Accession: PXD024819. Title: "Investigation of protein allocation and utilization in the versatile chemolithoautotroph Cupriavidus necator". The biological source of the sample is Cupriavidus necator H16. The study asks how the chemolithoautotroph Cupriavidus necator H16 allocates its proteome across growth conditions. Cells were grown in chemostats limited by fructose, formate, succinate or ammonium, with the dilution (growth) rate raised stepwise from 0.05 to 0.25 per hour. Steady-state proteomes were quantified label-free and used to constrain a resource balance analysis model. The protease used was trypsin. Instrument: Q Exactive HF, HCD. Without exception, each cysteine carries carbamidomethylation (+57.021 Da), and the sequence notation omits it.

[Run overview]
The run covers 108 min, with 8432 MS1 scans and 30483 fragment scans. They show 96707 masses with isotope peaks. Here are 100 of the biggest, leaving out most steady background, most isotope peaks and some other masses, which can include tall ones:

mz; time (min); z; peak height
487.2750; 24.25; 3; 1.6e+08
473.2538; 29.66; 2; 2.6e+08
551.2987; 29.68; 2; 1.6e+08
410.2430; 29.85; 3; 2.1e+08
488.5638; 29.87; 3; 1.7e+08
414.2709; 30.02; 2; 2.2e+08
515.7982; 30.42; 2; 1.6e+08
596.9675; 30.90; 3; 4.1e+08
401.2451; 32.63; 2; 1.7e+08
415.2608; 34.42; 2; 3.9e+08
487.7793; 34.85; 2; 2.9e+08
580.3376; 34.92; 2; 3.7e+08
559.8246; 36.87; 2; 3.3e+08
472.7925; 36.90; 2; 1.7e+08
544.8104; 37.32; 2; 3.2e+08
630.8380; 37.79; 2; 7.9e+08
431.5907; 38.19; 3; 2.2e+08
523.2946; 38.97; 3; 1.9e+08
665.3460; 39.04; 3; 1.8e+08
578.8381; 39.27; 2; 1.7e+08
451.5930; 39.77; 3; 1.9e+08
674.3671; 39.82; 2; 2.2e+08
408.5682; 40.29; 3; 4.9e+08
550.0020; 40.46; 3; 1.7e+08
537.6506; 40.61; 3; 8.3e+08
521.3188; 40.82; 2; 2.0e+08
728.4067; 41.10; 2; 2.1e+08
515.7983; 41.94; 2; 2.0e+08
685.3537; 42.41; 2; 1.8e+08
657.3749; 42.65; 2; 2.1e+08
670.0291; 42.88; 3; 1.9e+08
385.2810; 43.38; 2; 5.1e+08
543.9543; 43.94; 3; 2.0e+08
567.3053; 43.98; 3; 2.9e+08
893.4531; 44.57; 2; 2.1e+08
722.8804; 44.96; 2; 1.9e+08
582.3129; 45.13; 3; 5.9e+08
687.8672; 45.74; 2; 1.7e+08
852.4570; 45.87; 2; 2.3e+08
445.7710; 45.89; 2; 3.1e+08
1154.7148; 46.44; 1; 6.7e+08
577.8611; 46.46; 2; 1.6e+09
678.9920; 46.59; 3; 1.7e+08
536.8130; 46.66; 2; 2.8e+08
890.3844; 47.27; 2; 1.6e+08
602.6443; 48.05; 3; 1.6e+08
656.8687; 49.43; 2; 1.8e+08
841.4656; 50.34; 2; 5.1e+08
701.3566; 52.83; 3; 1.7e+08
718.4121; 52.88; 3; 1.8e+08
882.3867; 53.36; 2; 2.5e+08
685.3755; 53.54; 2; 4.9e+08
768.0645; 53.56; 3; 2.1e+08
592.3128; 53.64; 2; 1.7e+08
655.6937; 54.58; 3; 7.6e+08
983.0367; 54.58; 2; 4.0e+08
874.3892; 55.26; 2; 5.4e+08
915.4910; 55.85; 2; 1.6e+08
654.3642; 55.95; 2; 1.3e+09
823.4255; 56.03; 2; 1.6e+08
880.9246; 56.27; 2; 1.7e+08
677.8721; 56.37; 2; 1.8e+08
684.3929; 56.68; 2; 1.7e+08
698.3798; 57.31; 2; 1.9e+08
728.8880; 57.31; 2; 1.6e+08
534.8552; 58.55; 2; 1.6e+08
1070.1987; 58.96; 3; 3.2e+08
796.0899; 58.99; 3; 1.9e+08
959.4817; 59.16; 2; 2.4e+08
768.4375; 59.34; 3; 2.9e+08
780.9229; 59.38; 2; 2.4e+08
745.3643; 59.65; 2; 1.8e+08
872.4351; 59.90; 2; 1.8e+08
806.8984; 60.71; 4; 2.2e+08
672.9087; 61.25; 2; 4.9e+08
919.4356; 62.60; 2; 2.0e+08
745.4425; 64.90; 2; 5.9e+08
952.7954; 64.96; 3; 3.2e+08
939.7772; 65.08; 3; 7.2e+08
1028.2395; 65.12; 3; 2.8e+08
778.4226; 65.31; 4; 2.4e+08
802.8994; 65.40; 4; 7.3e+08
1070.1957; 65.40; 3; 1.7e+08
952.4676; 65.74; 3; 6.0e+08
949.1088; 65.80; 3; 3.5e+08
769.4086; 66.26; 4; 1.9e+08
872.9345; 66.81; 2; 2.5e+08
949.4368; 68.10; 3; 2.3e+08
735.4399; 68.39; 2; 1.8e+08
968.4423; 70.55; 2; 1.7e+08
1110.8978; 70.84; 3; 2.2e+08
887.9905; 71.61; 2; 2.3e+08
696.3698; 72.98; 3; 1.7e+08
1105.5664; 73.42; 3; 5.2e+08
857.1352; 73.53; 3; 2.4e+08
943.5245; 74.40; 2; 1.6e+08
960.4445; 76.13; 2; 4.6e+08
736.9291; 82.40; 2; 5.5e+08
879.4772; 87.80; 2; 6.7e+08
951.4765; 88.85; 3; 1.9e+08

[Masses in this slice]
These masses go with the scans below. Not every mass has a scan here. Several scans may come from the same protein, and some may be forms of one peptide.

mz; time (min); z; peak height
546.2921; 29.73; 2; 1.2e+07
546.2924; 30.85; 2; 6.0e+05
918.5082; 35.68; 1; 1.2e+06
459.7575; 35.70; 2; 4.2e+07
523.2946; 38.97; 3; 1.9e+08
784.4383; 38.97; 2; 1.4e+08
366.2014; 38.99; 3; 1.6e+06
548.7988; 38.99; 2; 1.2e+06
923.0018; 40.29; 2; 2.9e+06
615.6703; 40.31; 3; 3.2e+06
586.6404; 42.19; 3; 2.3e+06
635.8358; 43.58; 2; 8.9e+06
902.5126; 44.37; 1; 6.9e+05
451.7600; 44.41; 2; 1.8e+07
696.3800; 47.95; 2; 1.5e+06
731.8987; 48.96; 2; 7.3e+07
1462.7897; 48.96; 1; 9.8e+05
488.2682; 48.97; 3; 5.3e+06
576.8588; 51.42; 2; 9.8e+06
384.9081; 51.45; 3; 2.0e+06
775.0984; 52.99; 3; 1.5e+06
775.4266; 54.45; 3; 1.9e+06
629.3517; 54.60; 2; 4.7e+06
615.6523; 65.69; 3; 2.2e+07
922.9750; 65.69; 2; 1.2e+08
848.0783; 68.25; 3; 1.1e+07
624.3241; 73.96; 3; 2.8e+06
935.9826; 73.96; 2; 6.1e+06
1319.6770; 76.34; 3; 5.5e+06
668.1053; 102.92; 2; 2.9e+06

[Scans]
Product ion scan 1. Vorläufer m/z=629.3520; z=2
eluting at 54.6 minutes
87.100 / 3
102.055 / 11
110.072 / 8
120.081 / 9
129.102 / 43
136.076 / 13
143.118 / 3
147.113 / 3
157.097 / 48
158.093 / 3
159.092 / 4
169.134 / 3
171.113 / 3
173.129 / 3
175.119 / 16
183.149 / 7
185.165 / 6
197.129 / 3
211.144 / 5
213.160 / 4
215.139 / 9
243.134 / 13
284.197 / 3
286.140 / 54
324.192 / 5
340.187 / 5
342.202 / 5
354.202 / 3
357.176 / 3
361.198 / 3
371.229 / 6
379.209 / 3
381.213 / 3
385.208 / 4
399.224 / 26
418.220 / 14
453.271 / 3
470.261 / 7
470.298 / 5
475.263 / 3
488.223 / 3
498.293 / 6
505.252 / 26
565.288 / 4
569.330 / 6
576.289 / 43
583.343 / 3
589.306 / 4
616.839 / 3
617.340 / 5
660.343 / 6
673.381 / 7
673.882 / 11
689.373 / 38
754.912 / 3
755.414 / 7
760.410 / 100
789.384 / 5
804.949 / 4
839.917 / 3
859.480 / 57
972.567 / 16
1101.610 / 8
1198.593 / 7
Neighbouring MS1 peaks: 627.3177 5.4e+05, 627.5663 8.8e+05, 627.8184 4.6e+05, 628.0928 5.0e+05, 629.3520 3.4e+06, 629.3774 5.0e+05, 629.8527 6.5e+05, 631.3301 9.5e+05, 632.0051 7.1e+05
Ions assigned:
E immonium	102.055
a2	129.102
int. VA-CO	143.118
b2	157.097
y1-NH3	158.093
W immonium	159.092
int. VA	171.113
y1	175.119
int. LV-CO	185.165
int. LV	213.160
int. EL-CO	215.139
int. EL	243.134
int. LVA	284.197
b3	286.140
int. VEL-H2O	324.192
int. VEL	342.202
y2	361.198
a4	371.229
b4-H2O	381.213
b4	399.224
y3	418.220
a5	470.298
y4-NH3	488.223
b5	498.293
y4	505.252
b6	569.330
y5	576.289
y6	689.373
y7	760.410
y8	859.480
y9	972.567
y10	1101.610
Top hit: GVELVALASGWR - 0.99

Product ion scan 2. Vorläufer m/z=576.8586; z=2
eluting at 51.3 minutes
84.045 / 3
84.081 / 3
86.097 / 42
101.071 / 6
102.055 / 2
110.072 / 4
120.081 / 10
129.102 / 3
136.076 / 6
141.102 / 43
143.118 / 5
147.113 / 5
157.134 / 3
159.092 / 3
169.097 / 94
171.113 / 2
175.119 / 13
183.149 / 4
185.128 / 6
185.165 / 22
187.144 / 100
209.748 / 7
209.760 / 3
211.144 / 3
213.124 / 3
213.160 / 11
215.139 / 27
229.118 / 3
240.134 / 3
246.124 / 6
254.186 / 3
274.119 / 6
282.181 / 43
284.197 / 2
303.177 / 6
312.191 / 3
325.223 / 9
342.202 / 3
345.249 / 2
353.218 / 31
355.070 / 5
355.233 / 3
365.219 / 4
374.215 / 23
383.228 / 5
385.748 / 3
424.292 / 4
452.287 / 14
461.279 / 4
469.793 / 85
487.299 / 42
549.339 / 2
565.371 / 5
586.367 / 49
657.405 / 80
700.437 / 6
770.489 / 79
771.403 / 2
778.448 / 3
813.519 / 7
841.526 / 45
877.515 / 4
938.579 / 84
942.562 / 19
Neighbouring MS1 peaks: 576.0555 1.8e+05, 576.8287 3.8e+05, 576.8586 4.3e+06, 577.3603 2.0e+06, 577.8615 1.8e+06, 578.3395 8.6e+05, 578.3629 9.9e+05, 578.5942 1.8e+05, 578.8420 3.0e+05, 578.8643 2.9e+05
Ions assigned:
Q-NH3 immonium	84.045
L/I immonium	86.097
Q immonium	101.071
int. PA-CO	141.102
int. AV-CO	143.118
int. AL-CO	157.134
int. PA	169.097
int. AV	171.113
y1	175.119
int. LP-CO	183.149
int. AL	185.128
int. VL-CO	185.165
a2	187.144
int. LP	211.144
int. VL	213.160
b2	215.139
int. LPA	282.181
a3	284.197
y2	303.177
b3	312.191
int. PALA	353.218
a4	355.233
b4-H2O	365.219
y3	374.215
b4	383.228
y7++	385.748
int. PALAV	452.287
y9-NH3++	461.279
y9++	469.793
y4	487.299
b6-H2O	549.339
int. PALAVL	565.371
y5	586.367
y6	657.405
y7	770.489
y8	841.526
y9	938.579
Top hit: TLPALAVLAQR - 0.99

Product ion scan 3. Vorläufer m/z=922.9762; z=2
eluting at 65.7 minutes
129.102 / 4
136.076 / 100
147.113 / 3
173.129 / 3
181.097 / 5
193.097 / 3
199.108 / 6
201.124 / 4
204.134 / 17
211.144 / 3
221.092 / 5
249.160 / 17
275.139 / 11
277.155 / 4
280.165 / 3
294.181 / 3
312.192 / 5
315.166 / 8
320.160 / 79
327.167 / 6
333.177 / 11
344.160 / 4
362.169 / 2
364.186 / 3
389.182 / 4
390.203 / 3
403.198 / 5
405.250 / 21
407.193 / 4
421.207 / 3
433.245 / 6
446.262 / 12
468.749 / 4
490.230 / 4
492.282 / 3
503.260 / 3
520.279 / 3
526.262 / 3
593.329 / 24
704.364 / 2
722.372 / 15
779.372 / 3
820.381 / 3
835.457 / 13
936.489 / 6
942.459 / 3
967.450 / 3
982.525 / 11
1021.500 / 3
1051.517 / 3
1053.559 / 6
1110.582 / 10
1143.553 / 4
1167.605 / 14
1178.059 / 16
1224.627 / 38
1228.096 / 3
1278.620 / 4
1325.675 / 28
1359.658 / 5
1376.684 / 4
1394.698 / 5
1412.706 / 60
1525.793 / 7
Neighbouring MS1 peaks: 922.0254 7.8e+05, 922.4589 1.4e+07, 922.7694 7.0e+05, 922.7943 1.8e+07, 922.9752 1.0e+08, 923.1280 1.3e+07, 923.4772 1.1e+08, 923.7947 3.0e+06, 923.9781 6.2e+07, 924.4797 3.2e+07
Ions assigned:
a2	129.102
Y immonium	136.076
y1	147.113
int. IS-CO	173.129
int. GY-CO	193.097
int. IS	201.124
y2	204.134
int. GY	221.092
int. YI-CO	249.160
int. YI	277.155
y3-H2O	315.166
b3	320.160
y3	333.177
int. YIS	364.186
int. FLE	390.203
a4	405.250
int. GYIS	421.207
b4	433.245
y4	446.262
a5	492.282
b5	520.279
y5	593.329
y6-H2O	704.364
y6	722.372
y7	835.457
y8	982.525
y9	1053.559
y10	1110.582
y11	1167.605
y12	1224.627
y13	1325.675
y14-H2O	1394.698
y14	1412.706
y15	1525.793
Top hit: VGYISTGGGAFLEFLEGK - 0.99

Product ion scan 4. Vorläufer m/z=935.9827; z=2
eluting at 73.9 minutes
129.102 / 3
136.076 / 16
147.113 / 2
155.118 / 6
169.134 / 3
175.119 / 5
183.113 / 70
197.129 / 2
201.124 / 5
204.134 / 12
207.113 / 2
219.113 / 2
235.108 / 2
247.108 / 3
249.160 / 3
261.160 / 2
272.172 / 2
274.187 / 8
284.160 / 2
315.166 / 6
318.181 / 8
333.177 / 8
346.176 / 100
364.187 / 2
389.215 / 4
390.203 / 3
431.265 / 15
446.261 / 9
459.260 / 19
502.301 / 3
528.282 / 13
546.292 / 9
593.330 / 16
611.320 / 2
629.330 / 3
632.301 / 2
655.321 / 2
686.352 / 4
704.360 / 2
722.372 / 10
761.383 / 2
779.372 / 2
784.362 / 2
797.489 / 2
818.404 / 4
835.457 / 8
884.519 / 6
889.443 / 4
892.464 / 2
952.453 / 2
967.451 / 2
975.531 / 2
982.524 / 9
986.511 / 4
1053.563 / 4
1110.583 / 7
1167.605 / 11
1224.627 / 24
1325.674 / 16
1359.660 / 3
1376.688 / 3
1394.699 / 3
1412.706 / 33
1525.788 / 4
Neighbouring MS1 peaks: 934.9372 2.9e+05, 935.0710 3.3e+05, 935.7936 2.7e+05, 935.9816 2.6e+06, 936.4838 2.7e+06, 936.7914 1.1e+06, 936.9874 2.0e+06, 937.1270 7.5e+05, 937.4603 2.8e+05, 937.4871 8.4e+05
Against scan 3, the neutral mass is about 26.01 Da heavier. Shared peaks include scan 3's y8, y9, y10, y11, y12, y13, y14 and y15. Moved by the same mass: scan 3's b3 to 346.176, b4 to 459.260, b5 to 546.292.
Ions assigned:
y1-H2O	129.102
Y immonium	136.076
y1	147.113
a2	155.118
b2	183.113
int. IS	201.124
y2	204.134
int. AF	219.113
int. FL	261.160
y3-H2O	315.166
a3	318.181
y3	333.177
b3	346.176
int. YIS	364.187
int. FLE	390.203
a4	431.265
y4	446.261
b4	459.260
b5-H2O	528.282
b5	546.292
y5	593.330
b6-H2O	629.330
b7-H2O	686.352
b7	704.360
y6	722.372
b8	761.383
b9	818.404
y7	835.457
b10	889.443
y8	982.524
y9	1053.563
y10	1110.583
y11	1167.605
y12	1224.627
y13	1325.674
y14-H2O	1394.699
y14	1412.706
y15	1525.788
Top hit: (+26.02)-VGYISTGGGAFLEFLEGK - 0.85 or other - 0.15

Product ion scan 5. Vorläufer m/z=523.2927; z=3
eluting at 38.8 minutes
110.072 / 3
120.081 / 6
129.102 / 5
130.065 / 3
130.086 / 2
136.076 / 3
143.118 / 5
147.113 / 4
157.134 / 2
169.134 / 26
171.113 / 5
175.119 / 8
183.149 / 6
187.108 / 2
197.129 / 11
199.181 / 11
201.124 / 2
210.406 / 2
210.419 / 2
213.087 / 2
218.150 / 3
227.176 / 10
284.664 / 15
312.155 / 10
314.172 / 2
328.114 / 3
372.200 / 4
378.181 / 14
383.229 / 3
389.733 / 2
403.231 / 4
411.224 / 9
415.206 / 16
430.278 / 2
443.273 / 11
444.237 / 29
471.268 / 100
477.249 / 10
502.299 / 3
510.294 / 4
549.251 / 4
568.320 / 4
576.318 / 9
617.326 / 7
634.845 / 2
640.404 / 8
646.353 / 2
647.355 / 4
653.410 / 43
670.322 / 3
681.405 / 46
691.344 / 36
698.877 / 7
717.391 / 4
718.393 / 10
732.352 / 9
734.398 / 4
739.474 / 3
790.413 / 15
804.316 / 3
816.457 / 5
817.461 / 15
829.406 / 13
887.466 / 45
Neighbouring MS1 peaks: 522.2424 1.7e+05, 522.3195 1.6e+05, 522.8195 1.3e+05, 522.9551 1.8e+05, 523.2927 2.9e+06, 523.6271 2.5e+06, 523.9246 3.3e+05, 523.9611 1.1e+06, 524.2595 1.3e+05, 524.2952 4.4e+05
Ions assigned:
y1-H2O	129.102
y1-NH3	130.086
y1	147.113
int. VP-CO	169.134
int. SV	187.108
int. VP	197.129
y2-NH3	201.124
y2	218.150
b6++	284.664
int. PVD	312.155
int. VDV	314.172
b4	372.200
y3	378.181
b8++	389.733
int. PVDV	411.224
a5	443.273
y8++	444.237
b5	471.268
y4	477.249
int. PVDVV	510.294
b6	568.320
y5	576.318
a7	653.410
int. PVDVVC	670.322
b7	681.405
y6	691.344
y7	790.413
y8	887.466
Top hit: RGASVPIPVDVVCAK - 0.99
Another precursor seems to contribute: VKIEVAVPDDVVER (3+, m/z 523.29): y1 175.119, y3 403.231, y4 502.299, y5 617.326, b6 640.404, y6 732.352, b7 739.474, y7 829.406

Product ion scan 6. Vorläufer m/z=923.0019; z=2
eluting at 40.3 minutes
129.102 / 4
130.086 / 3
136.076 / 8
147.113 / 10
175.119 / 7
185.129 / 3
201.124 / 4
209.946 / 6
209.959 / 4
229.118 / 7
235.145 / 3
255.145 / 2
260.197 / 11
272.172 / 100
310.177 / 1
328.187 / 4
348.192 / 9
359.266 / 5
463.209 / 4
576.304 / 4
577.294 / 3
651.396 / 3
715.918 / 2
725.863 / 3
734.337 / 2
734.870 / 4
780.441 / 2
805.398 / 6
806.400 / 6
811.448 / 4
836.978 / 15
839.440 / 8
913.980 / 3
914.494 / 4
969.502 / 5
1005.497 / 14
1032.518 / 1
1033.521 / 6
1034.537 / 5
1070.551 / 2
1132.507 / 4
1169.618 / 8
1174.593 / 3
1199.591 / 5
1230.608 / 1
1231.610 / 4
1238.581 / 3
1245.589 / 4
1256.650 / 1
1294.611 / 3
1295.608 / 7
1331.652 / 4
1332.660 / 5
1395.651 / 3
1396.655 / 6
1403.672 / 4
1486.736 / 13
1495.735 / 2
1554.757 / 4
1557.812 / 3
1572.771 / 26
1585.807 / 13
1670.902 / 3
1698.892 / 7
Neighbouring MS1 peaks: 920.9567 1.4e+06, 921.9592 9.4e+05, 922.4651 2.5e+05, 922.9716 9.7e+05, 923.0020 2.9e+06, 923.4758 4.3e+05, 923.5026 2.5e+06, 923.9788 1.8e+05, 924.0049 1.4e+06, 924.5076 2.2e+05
Ions assigned:
y1-H2O	129.102
y1-NH3	130.086
y1	147.113
y2	260.197
y3	359.266
b11-H2O++	576.304
y12++	651.396
y13++	715.918
b14-H2O++	734.870
y14++	780.441
y15++	836.978
precursor-NH3++	914.494
b9	969.502
b10	1070.551
b11	1169.618
b12	1256.650
b14	1486.736
a15	1557.812
b15	1585.807
a16	1670.902
b16	1698.892
Top hit: GDIEEIRGVTVSTEVIK - 0.99

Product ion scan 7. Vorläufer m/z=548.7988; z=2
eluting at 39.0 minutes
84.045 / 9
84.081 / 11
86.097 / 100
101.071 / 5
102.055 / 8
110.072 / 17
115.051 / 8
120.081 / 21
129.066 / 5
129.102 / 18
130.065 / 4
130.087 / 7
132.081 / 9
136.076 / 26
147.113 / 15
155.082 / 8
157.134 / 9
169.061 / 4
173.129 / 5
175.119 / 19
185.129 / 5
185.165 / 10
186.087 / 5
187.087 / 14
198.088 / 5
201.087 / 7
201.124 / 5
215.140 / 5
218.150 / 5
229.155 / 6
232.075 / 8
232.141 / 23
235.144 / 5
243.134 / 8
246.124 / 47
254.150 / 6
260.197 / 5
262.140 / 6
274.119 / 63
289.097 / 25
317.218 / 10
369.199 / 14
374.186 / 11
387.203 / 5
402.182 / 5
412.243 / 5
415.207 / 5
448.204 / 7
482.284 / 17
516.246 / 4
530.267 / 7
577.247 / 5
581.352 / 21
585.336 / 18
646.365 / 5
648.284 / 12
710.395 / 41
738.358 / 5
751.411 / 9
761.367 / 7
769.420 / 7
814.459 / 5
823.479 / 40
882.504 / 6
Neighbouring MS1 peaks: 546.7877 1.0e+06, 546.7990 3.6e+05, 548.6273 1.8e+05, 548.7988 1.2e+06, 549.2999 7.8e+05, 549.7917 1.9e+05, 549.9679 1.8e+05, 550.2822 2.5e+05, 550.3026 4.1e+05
Ions assigned:
E-H2O immonium	84.045
L/I immonium	86.097
E immonium	102.055
H immonium	110.072
y1	175.119
int. IE-CO	215.140
int. IE	243.134
a2	246.124
b2	274.119
y3	369.199
b3	387.203
y7++	412.243
y4	482.284
b4	516.246
y5	581.352
y6	710.395
y7	823.479
Top hit: SWIEVIGHR - 0.99
Another precursor seems to contribute: RVTIDPSLLAEGEDK (3+, m/z 548.29): y1 147.113, y2 262.140, y4 448.204, y5 577.247, b5 585.336, y6 648.284, y7 761.367, b7 769.420, b8 882.504

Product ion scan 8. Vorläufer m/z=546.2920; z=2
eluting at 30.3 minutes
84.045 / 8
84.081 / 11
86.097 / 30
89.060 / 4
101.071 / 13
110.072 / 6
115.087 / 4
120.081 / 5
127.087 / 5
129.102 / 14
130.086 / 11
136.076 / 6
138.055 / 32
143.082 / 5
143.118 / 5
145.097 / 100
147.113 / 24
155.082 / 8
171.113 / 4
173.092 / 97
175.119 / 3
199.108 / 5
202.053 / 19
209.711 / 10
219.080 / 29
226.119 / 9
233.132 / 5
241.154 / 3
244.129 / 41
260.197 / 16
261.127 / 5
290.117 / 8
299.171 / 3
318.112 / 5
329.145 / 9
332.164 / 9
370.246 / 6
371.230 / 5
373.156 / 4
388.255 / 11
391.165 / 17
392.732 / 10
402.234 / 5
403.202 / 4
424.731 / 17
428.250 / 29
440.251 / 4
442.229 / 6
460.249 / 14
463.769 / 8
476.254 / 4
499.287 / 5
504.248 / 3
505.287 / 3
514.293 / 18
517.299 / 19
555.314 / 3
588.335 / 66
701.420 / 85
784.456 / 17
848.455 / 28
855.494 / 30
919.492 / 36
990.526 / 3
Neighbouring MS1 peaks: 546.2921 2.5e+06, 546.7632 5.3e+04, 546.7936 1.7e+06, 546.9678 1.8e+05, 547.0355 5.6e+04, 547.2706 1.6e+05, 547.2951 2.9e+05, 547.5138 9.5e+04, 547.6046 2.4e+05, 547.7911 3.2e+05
Ions assigned:
E-H2O immonium	84.045
K-NH3 immonium	84.081
L/I immonium	86.097
Q immonium	101.071
int. AA-CO	115.087
y1-H2O	129.102
y1-NH3	130.086
int. AA	143.082
a2	145.097
y1	147.113
b2-H2O	155.082
b2	173.092
int. AM(+15.99)	219.080
b3-H2O	226.119
int. M(+15.99)L-CO	233.132
b3	244.129
y2	260.197
int. M(+15.99)L	261.127
int. AAM(+15.99)	290.117
int. AEQ	329.145
int. AM(+15.99)L	332.164
y3-H2O	370.246
y3-NH3	371.230
b4-H2O	373.156
y3	388.255
b4	391.165
y7-CH4SO++	392.732
int. AAM(+15.99)L	403.202
y7++	424.731
y8-CH4SO++	428.250
b5-CH4SO	440.251
int. LAEQ	442.229
y8++	460.249
a5	476.254
y4-H2O	499.287
b5	504.248
precursor-CH4SO++	514.293
y4	517.299
y5	588.335
y6	701.420
y7-CH4SO	784.456
y7	848.455
y8-CH4SO	855.494
y8	919.492
y9	990.526
Top hit: TAAM(+15.99)LAEQLK - 0.50 or TAAM(+15.99)LAEQIK - 0.50

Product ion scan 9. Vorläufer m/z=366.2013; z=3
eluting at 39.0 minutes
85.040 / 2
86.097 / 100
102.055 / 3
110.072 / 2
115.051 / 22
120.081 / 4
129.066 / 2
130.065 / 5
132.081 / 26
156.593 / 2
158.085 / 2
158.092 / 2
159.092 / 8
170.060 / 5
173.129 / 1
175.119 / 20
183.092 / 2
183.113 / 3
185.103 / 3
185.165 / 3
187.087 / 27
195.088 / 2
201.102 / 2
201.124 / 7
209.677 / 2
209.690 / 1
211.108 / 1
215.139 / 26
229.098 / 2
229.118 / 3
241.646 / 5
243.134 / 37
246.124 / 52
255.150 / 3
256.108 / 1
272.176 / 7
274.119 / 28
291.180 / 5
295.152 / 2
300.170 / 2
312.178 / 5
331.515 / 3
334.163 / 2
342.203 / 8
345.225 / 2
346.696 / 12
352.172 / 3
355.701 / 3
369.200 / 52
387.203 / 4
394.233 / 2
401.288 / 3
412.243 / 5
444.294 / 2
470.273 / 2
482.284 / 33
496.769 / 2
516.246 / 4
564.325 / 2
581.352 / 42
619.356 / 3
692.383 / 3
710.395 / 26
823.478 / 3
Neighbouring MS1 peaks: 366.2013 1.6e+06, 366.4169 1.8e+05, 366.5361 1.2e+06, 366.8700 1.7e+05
The same neutral mass as scan 7, in a different charge state and at about the same time. Recurring here: scan 7's b4, y1, y3, y4, y5, y6, y7 and y7++.
Ions assigned:
L/I immonium	86.097
E immonium	102.055
H immonium	110.072
y2++	156.593
y1-NH3	158.092
W immonium	159.092
y1	175.119
y3++	185.103
int. GH	195.088
int. EV-CO	201.124
int. EV-H2O	211.108
int. IE-CO	215.139
int. EV	229.118
y4++	241.646
int. IE	243.134
a2	246.124
b2-H2O	256.108
int. WI-CO	272.176
b2	274.119
y5++	291.180
y2-NH3	295.152
int. WI	300.170
y2	312.178
int. IEV	342.203
y6-H2O++	346.696
y3-NH3	352.172
y6++	355.701
y3	369.200
b3	387.203
y7++	412.243
y4	482.284
y8-NH3++	496.769
b4	516.246
y5-NH3	564.325
y5	581.352
y6-H2O	692.383
y6	710.395
y7	823.478
Top hit: SWIEVIGHR - 0.99

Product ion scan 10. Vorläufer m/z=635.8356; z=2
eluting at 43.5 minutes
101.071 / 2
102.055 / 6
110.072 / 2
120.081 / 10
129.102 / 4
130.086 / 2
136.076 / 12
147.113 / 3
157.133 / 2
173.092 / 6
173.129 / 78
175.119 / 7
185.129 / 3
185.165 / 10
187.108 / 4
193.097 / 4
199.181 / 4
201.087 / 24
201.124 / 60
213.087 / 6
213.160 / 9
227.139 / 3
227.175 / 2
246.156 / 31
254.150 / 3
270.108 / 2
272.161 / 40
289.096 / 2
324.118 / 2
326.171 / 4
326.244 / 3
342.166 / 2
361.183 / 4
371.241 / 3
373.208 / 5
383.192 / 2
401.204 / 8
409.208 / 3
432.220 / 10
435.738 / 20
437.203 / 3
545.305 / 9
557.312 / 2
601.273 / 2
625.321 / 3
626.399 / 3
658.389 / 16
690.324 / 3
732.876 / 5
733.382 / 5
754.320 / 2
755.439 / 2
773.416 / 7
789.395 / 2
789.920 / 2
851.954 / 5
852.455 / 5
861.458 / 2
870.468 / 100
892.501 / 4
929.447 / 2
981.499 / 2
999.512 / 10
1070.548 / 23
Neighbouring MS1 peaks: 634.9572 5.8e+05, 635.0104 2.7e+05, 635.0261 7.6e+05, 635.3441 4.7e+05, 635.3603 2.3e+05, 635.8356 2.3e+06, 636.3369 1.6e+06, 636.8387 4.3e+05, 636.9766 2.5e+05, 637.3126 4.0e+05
Ions assigned:
E immonium	102.055
int. LA-CO	157.133
int. AE-CO	173.092
a2	173.129
y1	175.119
int. LA	185.129
int. LL-CO	199.181
int. AE	201.087
b2	201.124
int. PD	213.087
int. LL	227.175
y2	246.156
b3-H2O	254.150
b3	272.161
int. PDL	326.171
y3	361.183
a4	373.208
b4-H2O	383.192
b4	401.204
y4	432.220
y8++	435.738
y5	545.305
int. PDLLAD	625.321
y6	658.389
y7	773.416
y8-H2O	852.455
y8	870.468
y9-H2O	981.499
y9	999.512
y10	1070.548
Top hit: SLAEPDLLADAR - 0.99
Another precursor seems to contribute: LVLIAEDGTVHEGVVPVR (3+, m/z 635.03): b2 213.160, b3 326.244, y3 371.241, y6 626.399, y7 755.439, y8 892.501

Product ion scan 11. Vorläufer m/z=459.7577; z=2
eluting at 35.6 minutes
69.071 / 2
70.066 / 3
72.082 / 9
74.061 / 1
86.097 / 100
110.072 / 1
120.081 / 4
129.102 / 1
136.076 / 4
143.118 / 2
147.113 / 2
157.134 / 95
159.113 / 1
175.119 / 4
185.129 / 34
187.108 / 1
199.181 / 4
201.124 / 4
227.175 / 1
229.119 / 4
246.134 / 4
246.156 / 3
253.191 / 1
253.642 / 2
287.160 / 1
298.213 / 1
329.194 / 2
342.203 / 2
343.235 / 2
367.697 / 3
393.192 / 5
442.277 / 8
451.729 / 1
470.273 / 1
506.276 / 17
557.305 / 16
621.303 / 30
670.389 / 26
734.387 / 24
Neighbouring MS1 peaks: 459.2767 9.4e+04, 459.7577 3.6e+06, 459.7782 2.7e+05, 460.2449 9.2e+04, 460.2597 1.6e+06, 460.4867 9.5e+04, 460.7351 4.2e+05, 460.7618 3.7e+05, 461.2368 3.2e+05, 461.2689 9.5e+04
Ions assigned:
L/I immonium	86.097
a2	157.134
y1	175.119
b2	185.129
int. II-CO	199.181
int. ID-CO	201.124
int. II	227.175
int. ID	229.119
y2	246.156
y4++	253.642
b3	298.213
y3-CH4SO	329.194
int. IID	342.203
y6++	367.697
y3	393.192
y4-CH4SO	442.277
y4	506.276
y5-CH4SO	557.305
y5	621.303
y6-CH4SO	670.389
y6	734.387
Top hit: AIIDIM(+15.99)AR - 0.99

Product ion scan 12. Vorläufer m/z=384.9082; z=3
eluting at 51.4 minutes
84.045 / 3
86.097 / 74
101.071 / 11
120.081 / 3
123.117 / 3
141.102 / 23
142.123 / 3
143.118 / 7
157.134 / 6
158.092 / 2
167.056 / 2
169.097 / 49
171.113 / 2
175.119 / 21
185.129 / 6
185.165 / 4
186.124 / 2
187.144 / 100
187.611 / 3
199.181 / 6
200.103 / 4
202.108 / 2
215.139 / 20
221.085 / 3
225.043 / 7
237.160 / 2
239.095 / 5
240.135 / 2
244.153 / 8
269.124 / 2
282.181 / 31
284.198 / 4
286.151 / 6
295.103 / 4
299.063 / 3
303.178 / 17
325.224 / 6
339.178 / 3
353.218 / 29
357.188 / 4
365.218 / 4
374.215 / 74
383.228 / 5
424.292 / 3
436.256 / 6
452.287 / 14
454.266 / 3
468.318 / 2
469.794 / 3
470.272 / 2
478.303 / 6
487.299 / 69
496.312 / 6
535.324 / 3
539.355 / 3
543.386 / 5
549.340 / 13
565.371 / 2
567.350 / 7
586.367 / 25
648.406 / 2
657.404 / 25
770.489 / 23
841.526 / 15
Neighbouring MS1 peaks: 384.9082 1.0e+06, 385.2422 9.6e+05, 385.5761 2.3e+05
Same neutral mass as scan 2, at another charge and at about the same time. Recurring here: that scan's y2, y3, y4, y5, y6, y7, y8 and y9++.
Ions assigned:
Q-NH3 immonium	84.045
L/I immonium	86.097
Q immonium	101.071
int. PA-CO	141.102
int. AV-CO	143.118
int. AL-CO	157.134
y1-NH3	158.092
int. PA	169.097
int. AV	171.113
y1	175.119
int. AL	185.129
a2	187.144
y3++	187.611
int. AQ	200.103
b2	215.139
y4++	244.153
int. LPA	282.181
a3	284.198
y2-NH3	286.151
y2	303.178
int. PALA	353.218
y3-NH3	357.188
b4-H2O	365.218
y3	374.215
b4	383.228
int. PALAV	452.287
a5	468.318
y9++	469.794
y4-NH3	470.272
b5-H2O	478.303
y4	487.299
b5	496.312
a6	539.355
b6-H2O	549.340
int. PALAVL	565.371
b6	567.350
y5	586.367
b7-H2O	648.406
y6	657.404
y7	770.489
y8	841.526
Top hit: TLPALAVLAQR - 0.99

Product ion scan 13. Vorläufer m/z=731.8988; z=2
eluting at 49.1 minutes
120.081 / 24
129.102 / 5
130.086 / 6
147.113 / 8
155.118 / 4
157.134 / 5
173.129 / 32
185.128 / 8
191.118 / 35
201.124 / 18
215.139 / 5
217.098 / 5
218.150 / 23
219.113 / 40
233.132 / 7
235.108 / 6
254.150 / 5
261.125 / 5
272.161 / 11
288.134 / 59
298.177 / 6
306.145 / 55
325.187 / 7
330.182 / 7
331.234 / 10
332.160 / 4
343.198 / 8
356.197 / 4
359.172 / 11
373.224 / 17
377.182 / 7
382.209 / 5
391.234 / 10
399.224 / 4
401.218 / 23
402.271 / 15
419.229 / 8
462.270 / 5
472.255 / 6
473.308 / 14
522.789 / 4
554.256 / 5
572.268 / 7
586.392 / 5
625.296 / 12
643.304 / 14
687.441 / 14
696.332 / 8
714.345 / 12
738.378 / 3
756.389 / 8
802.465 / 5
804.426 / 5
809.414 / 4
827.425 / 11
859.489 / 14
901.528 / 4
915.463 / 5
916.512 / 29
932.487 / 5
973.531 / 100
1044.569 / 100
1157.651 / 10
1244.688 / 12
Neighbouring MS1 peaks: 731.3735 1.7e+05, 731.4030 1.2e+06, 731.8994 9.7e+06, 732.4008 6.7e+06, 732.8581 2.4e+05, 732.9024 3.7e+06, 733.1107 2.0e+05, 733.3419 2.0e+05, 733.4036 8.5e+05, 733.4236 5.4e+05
Ions assigned:
F immonium	120.081
y1-H2O	129.102
y1-NH3	130.086
y1	147.113
int. IA-CO	157.134
int. IA	185.128
a2	191.118
y2-NH3	201.124
int. TL	215.139
int. FS-H2O	217.098
y2	218.150
b2	219.113
int. FS	235.108
int. SIA-H2O	254.150
int. SIA	272.161
b3-H2O	288.134
b3	306.145
y3	331.234
a4	391.234
b4-H2O	401.218
y4	402.271
b4	419.229
b5-H2O	472.255
y5	473.308
y12++	522.789
y6	586.392
y7	687.441
y8	802.465
y9	859.489
y10	916.512
y11	973.531
y12	1044.569
y13	1157.651
y14	1244.688
Top hit: AFSIAGGGDTLAAIAK - 0.99

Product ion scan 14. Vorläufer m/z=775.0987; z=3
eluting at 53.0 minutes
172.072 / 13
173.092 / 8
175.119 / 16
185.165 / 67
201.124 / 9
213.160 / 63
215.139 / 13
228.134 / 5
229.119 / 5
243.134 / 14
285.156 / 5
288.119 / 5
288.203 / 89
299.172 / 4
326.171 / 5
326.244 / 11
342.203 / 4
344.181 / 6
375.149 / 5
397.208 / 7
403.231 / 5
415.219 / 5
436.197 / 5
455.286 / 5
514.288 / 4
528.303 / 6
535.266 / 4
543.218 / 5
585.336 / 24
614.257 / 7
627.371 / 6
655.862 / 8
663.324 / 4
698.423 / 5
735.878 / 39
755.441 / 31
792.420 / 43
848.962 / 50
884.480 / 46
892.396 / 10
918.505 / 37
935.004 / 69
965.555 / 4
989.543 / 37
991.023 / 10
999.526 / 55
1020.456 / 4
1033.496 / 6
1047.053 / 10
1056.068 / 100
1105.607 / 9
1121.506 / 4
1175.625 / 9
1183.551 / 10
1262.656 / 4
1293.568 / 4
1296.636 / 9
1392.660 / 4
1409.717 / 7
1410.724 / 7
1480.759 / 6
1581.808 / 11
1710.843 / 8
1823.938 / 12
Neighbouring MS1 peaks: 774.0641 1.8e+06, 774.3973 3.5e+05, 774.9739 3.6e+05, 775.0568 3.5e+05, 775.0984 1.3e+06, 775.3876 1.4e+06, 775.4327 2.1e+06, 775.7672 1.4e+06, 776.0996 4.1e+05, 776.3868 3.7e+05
Ions assigned:
int. TA	173.092
y1	175.119
a2	185.165
int. DL-CO	201.124
b2	213.160
int. LE-CO	215.139
int. DL	229.119
int. LE	243.134
y2	288.203
int. LET-H2O	326.171
b3	326.244
int. VLE	342.203
int. LET	344.181
y3	403.231
int. LETA	415.219
b4	455.286
b6	627.371
y11++	655.862
y12++	735.878
y13++	792.420
y14++	848.962
y15++	884.480
y16++	935.004
y8-NH3	965.555
y17++	999.526
y18-H2O++	1047.053
y18++	1056.068
y19++	1105.607
Top hit: IVLETALICAQEPLRVNDLR - 0.99

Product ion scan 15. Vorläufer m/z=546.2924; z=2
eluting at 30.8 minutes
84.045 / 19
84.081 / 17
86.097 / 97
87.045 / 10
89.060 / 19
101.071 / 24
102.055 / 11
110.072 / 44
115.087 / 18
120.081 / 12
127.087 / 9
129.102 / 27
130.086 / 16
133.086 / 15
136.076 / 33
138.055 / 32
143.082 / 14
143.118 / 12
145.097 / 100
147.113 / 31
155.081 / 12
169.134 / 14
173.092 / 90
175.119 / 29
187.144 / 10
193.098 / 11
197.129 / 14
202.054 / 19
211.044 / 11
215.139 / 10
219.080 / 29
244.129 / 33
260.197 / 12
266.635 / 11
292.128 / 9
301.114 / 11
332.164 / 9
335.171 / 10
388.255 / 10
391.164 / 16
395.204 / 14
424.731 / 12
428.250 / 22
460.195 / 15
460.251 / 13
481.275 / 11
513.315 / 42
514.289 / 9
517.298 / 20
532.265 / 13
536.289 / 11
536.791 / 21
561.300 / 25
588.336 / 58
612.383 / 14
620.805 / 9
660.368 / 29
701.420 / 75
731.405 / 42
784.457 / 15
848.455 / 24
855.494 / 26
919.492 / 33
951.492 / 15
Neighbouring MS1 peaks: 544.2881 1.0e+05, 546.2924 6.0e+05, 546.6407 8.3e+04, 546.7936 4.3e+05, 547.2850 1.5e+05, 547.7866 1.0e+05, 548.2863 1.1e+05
Ions assigned:
E-H2O immonium	84.045
K-NH3 immonium	84.081
L/I immonium	86.097
Q immonium	101.071
E immonium	102.055
int. AA-CO	115.087
y1-H2O	129.102
y1-NH3	130.086
int. AA	143.082
a2	145.097
y1	147.113
b2-H2O	155.081
b2	173.092
int. AM(+15.99)	219.080
b3	244.129
y2	260.197
int. AM(+15.99)L	332.164
y3	388.255
b4	391.164
y7++	424.731
y8-CH4SO++	428.250
y8++	460.251
precursor-CH4SO++	514.289
y4	517.298
y5	588.336
y6	701.420
y7-CH4SO	784.457
y7	848.455
y8-CH4SO	855.494
y8	919.492
Top hit: TAAM(+15.99)LAEQLK - 0.50 or TAAM(+15.99)LAEQIK - 0.50

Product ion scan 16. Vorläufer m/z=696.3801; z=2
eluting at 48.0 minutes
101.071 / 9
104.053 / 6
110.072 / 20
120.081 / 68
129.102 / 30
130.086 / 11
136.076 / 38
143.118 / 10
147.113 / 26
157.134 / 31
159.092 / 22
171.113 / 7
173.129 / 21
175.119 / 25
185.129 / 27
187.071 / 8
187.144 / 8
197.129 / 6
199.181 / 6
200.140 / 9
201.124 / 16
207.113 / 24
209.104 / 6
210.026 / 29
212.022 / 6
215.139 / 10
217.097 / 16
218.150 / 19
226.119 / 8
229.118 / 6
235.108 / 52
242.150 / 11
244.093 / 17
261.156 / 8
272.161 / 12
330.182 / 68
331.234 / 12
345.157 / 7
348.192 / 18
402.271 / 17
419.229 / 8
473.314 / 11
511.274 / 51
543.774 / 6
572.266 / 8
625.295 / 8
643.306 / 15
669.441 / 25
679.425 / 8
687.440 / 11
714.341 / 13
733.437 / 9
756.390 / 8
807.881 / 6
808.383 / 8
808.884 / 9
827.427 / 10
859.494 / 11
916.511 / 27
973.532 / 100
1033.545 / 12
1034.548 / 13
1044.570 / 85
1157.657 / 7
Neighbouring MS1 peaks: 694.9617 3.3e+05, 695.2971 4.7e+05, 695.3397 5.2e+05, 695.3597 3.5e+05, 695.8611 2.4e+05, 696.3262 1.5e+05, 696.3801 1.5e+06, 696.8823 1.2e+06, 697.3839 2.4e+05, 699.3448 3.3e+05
Compared with scan 13, this peptide measures about 71.04 Da lighter. The peaks in common include that scan's y4, y5, y7, y9, y10, y11, y12 and y13. Shifted by that mass: scan 13's b3 to 235.108 (b2 here), b4 to 348.192 (b3 here).
Ions assigned:
F immonium	120.081
y1-H2O	129.102
y1-NH3	130.086
y1	147.113
int. IA-CO	157.134
int. IA	185.129
int. TL-CO	187.144
int. TL-H2O	197.129
y2-H2O	200.140
y2-NH3	201.124
a2	207.113
int. TL	215.139
b2-H2O	217.097
y2	218.150
b2	235.108
int. IAG	242.150
int. SIA	272.161
b3-H2O	330.182
y3	331.234
b3	348.192
y4	402.271
b4	419.229
y5	473.314
y7	687.440
y9	859.494
y10	916.511
y11	973.532
y12	1044.570
y13	1157.657
Top hit: FSIAGGGDTLAAIAK - 0.99

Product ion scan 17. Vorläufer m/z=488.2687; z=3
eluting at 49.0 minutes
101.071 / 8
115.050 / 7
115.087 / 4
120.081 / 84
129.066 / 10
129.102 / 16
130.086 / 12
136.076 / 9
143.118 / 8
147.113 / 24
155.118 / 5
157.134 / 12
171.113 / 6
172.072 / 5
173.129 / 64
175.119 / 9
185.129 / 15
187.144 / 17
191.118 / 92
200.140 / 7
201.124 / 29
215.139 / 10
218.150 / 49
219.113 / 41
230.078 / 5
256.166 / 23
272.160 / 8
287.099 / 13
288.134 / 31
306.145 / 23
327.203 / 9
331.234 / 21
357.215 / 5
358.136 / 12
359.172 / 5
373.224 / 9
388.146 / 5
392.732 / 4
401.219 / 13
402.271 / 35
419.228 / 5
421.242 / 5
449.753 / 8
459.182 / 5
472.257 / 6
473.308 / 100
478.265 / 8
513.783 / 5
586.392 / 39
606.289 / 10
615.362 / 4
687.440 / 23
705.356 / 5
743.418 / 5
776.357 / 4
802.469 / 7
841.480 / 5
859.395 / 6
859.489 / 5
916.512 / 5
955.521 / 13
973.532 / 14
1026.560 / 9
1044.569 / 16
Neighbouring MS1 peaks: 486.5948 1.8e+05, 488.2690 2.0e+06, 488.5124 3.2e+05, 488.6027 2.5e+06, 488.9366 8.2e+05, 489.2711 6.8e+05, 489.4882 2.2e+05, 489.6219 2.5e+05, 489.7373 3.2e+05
The same neutral mass as scan 13, at another charge and at about the same time. Recurring here: scan 13's y5, y6, y7, y8, y9, y10, y11 and y12.
Ions assigned:
int. AG-CO	101.071
int. GG	115.050
F immonium	120.081
int. AG	129.066
y1-H2O	129.102
y1-NH3	130.086
y1	147.113
int. IA-CO	157.134
int. GGG	172.072
int. IA	185.129
int. TL-CO	187.144
a2	191.118
y2-H2O	200.140
y2-NH3	201.124
int. TL	215.139
y2	218.150
b2	219.113
int. GGD	230.078
int. LAA	256.166
int. SIA	272.160
int. GGGD	287.099
b3-H2O	288.134
b3	306.145
int. AAIA	327.203
y3	331.234
int. TLAA	357.215
y8-H2O++	392.732
b4-H2O	401.219
y4	402.271
b4	419.228
y9-H2O++	421.242
y10-H2O++	449.753
b5-H2O	472.257
y5	473.308
y11-H2O++	478.265
y12-H2O++	513.783
y6	586.392
y7	687.440
b9	776.357
y8	802.469
y9-H2O	841.480
b10-H2O	859.395
y9	859.489
y10	916.512
y11-H2O	955.521
y11	973.532
y12-H2O	1026.560
y12	1044.569
Top hit: AFSIAGGGDTLAAIAK - 0.99

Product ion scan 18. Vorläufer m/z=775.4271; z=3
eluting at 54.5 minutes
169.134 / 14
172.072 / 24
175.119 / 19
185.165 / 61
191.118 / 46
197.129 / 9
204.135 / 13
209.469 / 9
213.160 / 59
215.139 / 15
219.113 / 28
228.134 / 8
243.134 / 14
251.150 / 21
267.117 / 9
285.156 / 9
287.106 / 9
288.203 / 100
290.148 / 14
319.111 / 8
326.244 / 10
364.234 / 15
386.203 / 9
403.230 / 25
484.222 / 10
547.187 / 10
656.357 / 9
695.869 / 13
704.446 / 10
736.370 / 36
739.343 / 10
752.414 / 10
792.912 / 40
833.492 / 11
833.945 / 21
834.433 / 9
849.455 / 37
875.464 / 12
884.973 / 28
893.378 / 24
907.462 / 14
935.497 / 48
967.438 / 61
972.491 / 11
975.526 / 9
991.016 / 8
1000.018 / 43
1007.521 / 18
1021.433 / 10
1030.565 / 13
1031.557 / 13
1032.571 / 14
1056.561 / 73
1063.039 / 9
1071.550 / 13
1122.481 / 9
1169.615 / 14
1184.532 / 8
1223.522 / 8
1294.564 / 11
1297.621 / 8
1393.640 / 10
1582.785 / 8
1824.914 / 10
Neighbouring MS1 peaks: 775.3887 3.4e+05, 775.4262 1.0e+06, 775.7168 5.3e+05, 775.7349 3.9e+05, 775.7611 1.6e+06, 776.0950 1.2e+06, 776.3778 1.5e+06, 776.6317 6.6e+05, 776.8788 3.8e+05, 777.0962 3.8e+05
Against scan 14, the neutral mass is about 0.99 Da heavier. Shared peaks include scan 14's b2, b3, y1, y2 and y3. Shifted by that mass, divided by the ion's charge: that scan's y11++ to 656.357, y12++ to 736.370, y13++ to 792.912, y14++ to 849.455, y15++ to 884.973.
Ions assigned:
y1	175.119
a2	185.165
b2	213.160
int. LE-CO	215.139
int. LE	243.134
y2	288.203
b3	326.244
y3-NH3	386.203
y3	403.230
y11++	656.357
y12++	736.370
y13++	792.912
y14++	849.455
y15++	884.973
y16++	935.497
y17-H2O++	991.016
y17++	1000.018
y18++	1056.561
Top hit: IVLETALICAQEPLRVN(+0.98)DLR - 0.90

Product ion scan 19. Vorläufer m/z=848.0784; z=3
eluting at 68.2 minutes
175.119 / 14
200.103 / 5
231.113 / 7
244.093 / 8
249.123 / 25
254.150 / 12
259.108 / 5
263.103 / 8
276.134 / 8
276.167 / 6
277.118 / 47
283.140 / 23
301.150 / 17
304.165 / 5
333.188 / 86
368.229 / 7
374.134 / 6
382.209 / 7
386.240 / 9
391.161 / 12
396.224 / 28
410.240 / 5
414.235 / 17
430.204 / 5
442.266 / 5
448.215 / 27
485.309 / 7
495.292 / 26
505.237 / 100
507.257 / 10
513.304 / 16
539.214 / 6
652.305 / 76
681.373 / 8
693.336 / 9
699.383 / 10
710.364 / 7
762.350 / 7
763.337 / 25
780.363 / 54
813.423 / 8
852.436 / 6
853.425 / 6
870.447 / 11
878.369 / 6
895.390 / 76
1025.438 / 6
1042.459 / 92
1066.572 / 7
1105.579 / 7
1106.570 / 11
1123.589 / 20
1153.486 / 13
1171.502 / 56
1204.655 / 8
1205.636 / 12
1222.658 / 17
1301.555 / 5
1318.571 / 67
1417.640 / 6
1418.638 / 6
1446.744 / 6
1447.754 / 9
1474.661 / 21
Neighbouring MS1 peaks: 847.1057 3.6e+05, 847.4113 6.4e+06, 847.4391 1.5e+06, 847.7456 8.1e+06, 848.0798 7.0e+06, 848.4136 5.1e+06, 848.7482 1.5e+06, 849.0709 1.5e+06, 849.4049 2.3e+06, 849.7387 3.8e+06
Ions assigned:
y1	175.119
b3	200.103
int. DQ	244.093
int. FE-CO	249.123
int. GPV	254.150
int. FE-H2O	259.108
int. FD	263.103
int. QF	276.134
y2	276.167
int. FE	277.118
b4-H2O	283.140
b4	301.150
int. GVF	304.165
y3	333.188
a5	386.240
int. FDQ	391.161
b5-H2O	396.224
b5	414.235
y4-H2O	430.204
y4	448.215
a6	485.309
b6-H2O	495.292
y5	505.237
b6	513.304
int. FEFD	539.214
y6	652.305
b7-H2O	681.373
b7	699.383
y7-H2O	762.350
y7-NH3	763.337
y7	780.363
b8	813.423
b9-H2O	852.436
b9-NH3	853.425
b9	870.447
y8-NH3	878.369
y8	895.390
y9-NH3	1025.438
y9	1042.459
b11	1066.572
b12-H2O	1105.579
b12-NH3	1106.570
b12	1123.589
y10-H2O	1153.486
y10	1171.502
b13-H2O	1204.655
b13-NH3	1205.636
b13	1222.658
y11-NH3	1301.555
y11	1318.571
y12	1417.640
y12 iso1	1418.638
y13	1474.661
Top hit: AAGTIVWNGPVGVFEFDQFGN(+0.98)GTR at M+2 - 0.90

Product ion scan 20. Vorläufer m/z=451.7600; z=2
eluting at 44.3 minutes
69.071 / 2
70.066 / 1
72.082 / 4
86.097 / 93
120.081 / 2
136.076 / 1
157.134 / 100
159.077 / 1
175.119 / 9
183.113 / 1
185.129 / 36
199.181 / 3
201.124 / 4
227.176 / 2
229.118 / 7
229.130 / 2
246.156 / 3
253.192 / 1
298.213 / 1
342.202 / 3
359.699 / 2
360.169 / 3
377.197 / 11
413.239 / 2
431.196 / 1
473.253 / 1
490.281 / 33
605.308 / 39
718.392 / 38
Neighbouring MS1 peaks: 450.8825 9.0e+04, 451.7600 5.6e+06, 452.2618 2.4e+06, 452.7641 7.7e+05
Compared with scan 11, the neutral mass is about 16.00 Da lighter. Recurring here: that scan's b2, b3, y1 and y2. Shifted by that mass, divided by the ion's charge: that scan's y3 to 377.197, y4 to 490.281, y5 to 605.308, y6 to 718.392, y6++ to 359.699.
Ions assigned:
L/I immonium	86.097
a2	157.134
y1	175.119
b2	185.129
int. II-CO	199.181
int. ID-CO	201.124
int. II	227.176
int. ID	229.118
y2-NH3	229.130
y2	246.156
b3	298.213
int. IID	342.202
y6++	359.699
y3-NH3	360.169
y3	377.197
b4	413.239
int. DIMA	431.196
y4-NH3	473.253
y4	490.281
y5	605.308
y6	718.392
Top hit: AIIDIMAR - 0.99

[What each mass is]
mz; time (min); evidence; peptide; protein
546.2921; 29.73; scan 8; TAAM(+15.99)LAEQLK (I or L uncertain); cbbKC
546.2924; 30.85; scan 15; TAAM(+15.99)LAEQLK (I or L uncertain); cbbKC
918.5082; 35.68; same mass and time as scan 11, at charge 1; AIIDIM(+15.99)AR; cbbKC
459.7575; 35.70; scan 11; AIIDIM(+15.99)AR; cbbKC
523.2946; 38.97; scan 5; RGASVPIPVDVVCAK; cbbKC (or a close relative)
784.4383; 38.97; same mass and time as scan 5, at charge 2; RGASVPIPVDVVCAK; cbbKC (or a close relative)
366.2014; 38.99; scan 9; SWIEVIGHR; scpB
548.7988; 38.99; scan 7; SWIEVIGHR; scpB
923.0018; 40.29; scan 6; GDIEEIRGVTVSTEVIK; scpB
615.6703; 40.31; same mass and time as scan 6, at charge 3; GDIEEIRGVTVSTEVIK; scpB
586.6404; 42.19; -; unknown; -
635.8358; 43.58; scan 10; SLAEPDLLADAR; cbbKC (or a close relative)
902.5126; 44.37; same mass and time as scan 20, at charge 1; AIIDIMAR; cbbKC
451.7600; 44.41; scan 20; AIIDIMAR; cbbKC
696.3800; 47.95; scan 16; FSIAGGGDTLAAIAK; cbbKC (or a close relative)
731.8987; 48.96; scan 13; AFSIAGGGDTLAAIAK; cbbKC (or a close relative)
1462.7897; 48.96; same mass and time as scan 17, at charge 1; AFSIAGGGDTLAAIAK; cbbKC (or a close relative)
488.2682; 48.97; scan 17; AFSIAGGGDTLAAIAK; cbbKC (or a close relative)
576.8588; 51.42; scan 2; TLPALAVLAQR; cbbKC
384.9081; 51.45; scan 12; TLPALAVLAQR; cbbKC
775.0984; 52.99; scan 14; IVLETALICAQEPLRVNDLR; scpB
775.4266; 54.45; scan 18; IVLETALICAQEPLRVN(+0.98)DLR; scpB
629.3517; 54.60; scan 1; GVELVALASGWR; scpB
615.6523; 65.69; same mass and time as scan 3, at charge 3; VGYISTGGGAFLEFLEGK; cbbKC (or a close relative)
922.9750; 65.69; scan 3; VGYISTGGGAFLEFLEGK; cbbKC (or a close relative)
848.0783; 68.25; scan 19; AAGTIVWNGPVGVFEFDQFGN(+0.98)GTR at M+2; cbbKC (or a close relative)
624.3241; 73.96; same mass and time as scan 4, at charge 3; (+26.02)-VGYISTGGGAFLEFLEGK; cbbKC (or a close relative)
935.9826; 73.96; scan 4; (+26.02)-VGYISTGGGAFLEFLEGK; cbbKC (or a close relative)
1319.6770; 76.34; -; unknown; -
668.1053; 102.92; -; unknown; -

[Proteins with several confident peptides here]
- Scans 1, 6, 7, 9, 14 and 18: 4 peptides of Putative transcriptional regulator (Ypuh-like) (scpB, Q0K9B5). These scans cover residues 8-27, 54-65, 107-123 and 129-137 of its 284 residues.
- Scans 2, 3, 4, 5, 8, 10, 11, 12, 13, 15, 16, 17, 19 and 20: 9 peptides of Phosphoglycerate kinase, chromosomal (cbbKC, P50319). These scans cover residues 253-287, 316-349, 360-375 and 382-410 of its 413 residues. 6 of the peptides could also come from a close relative.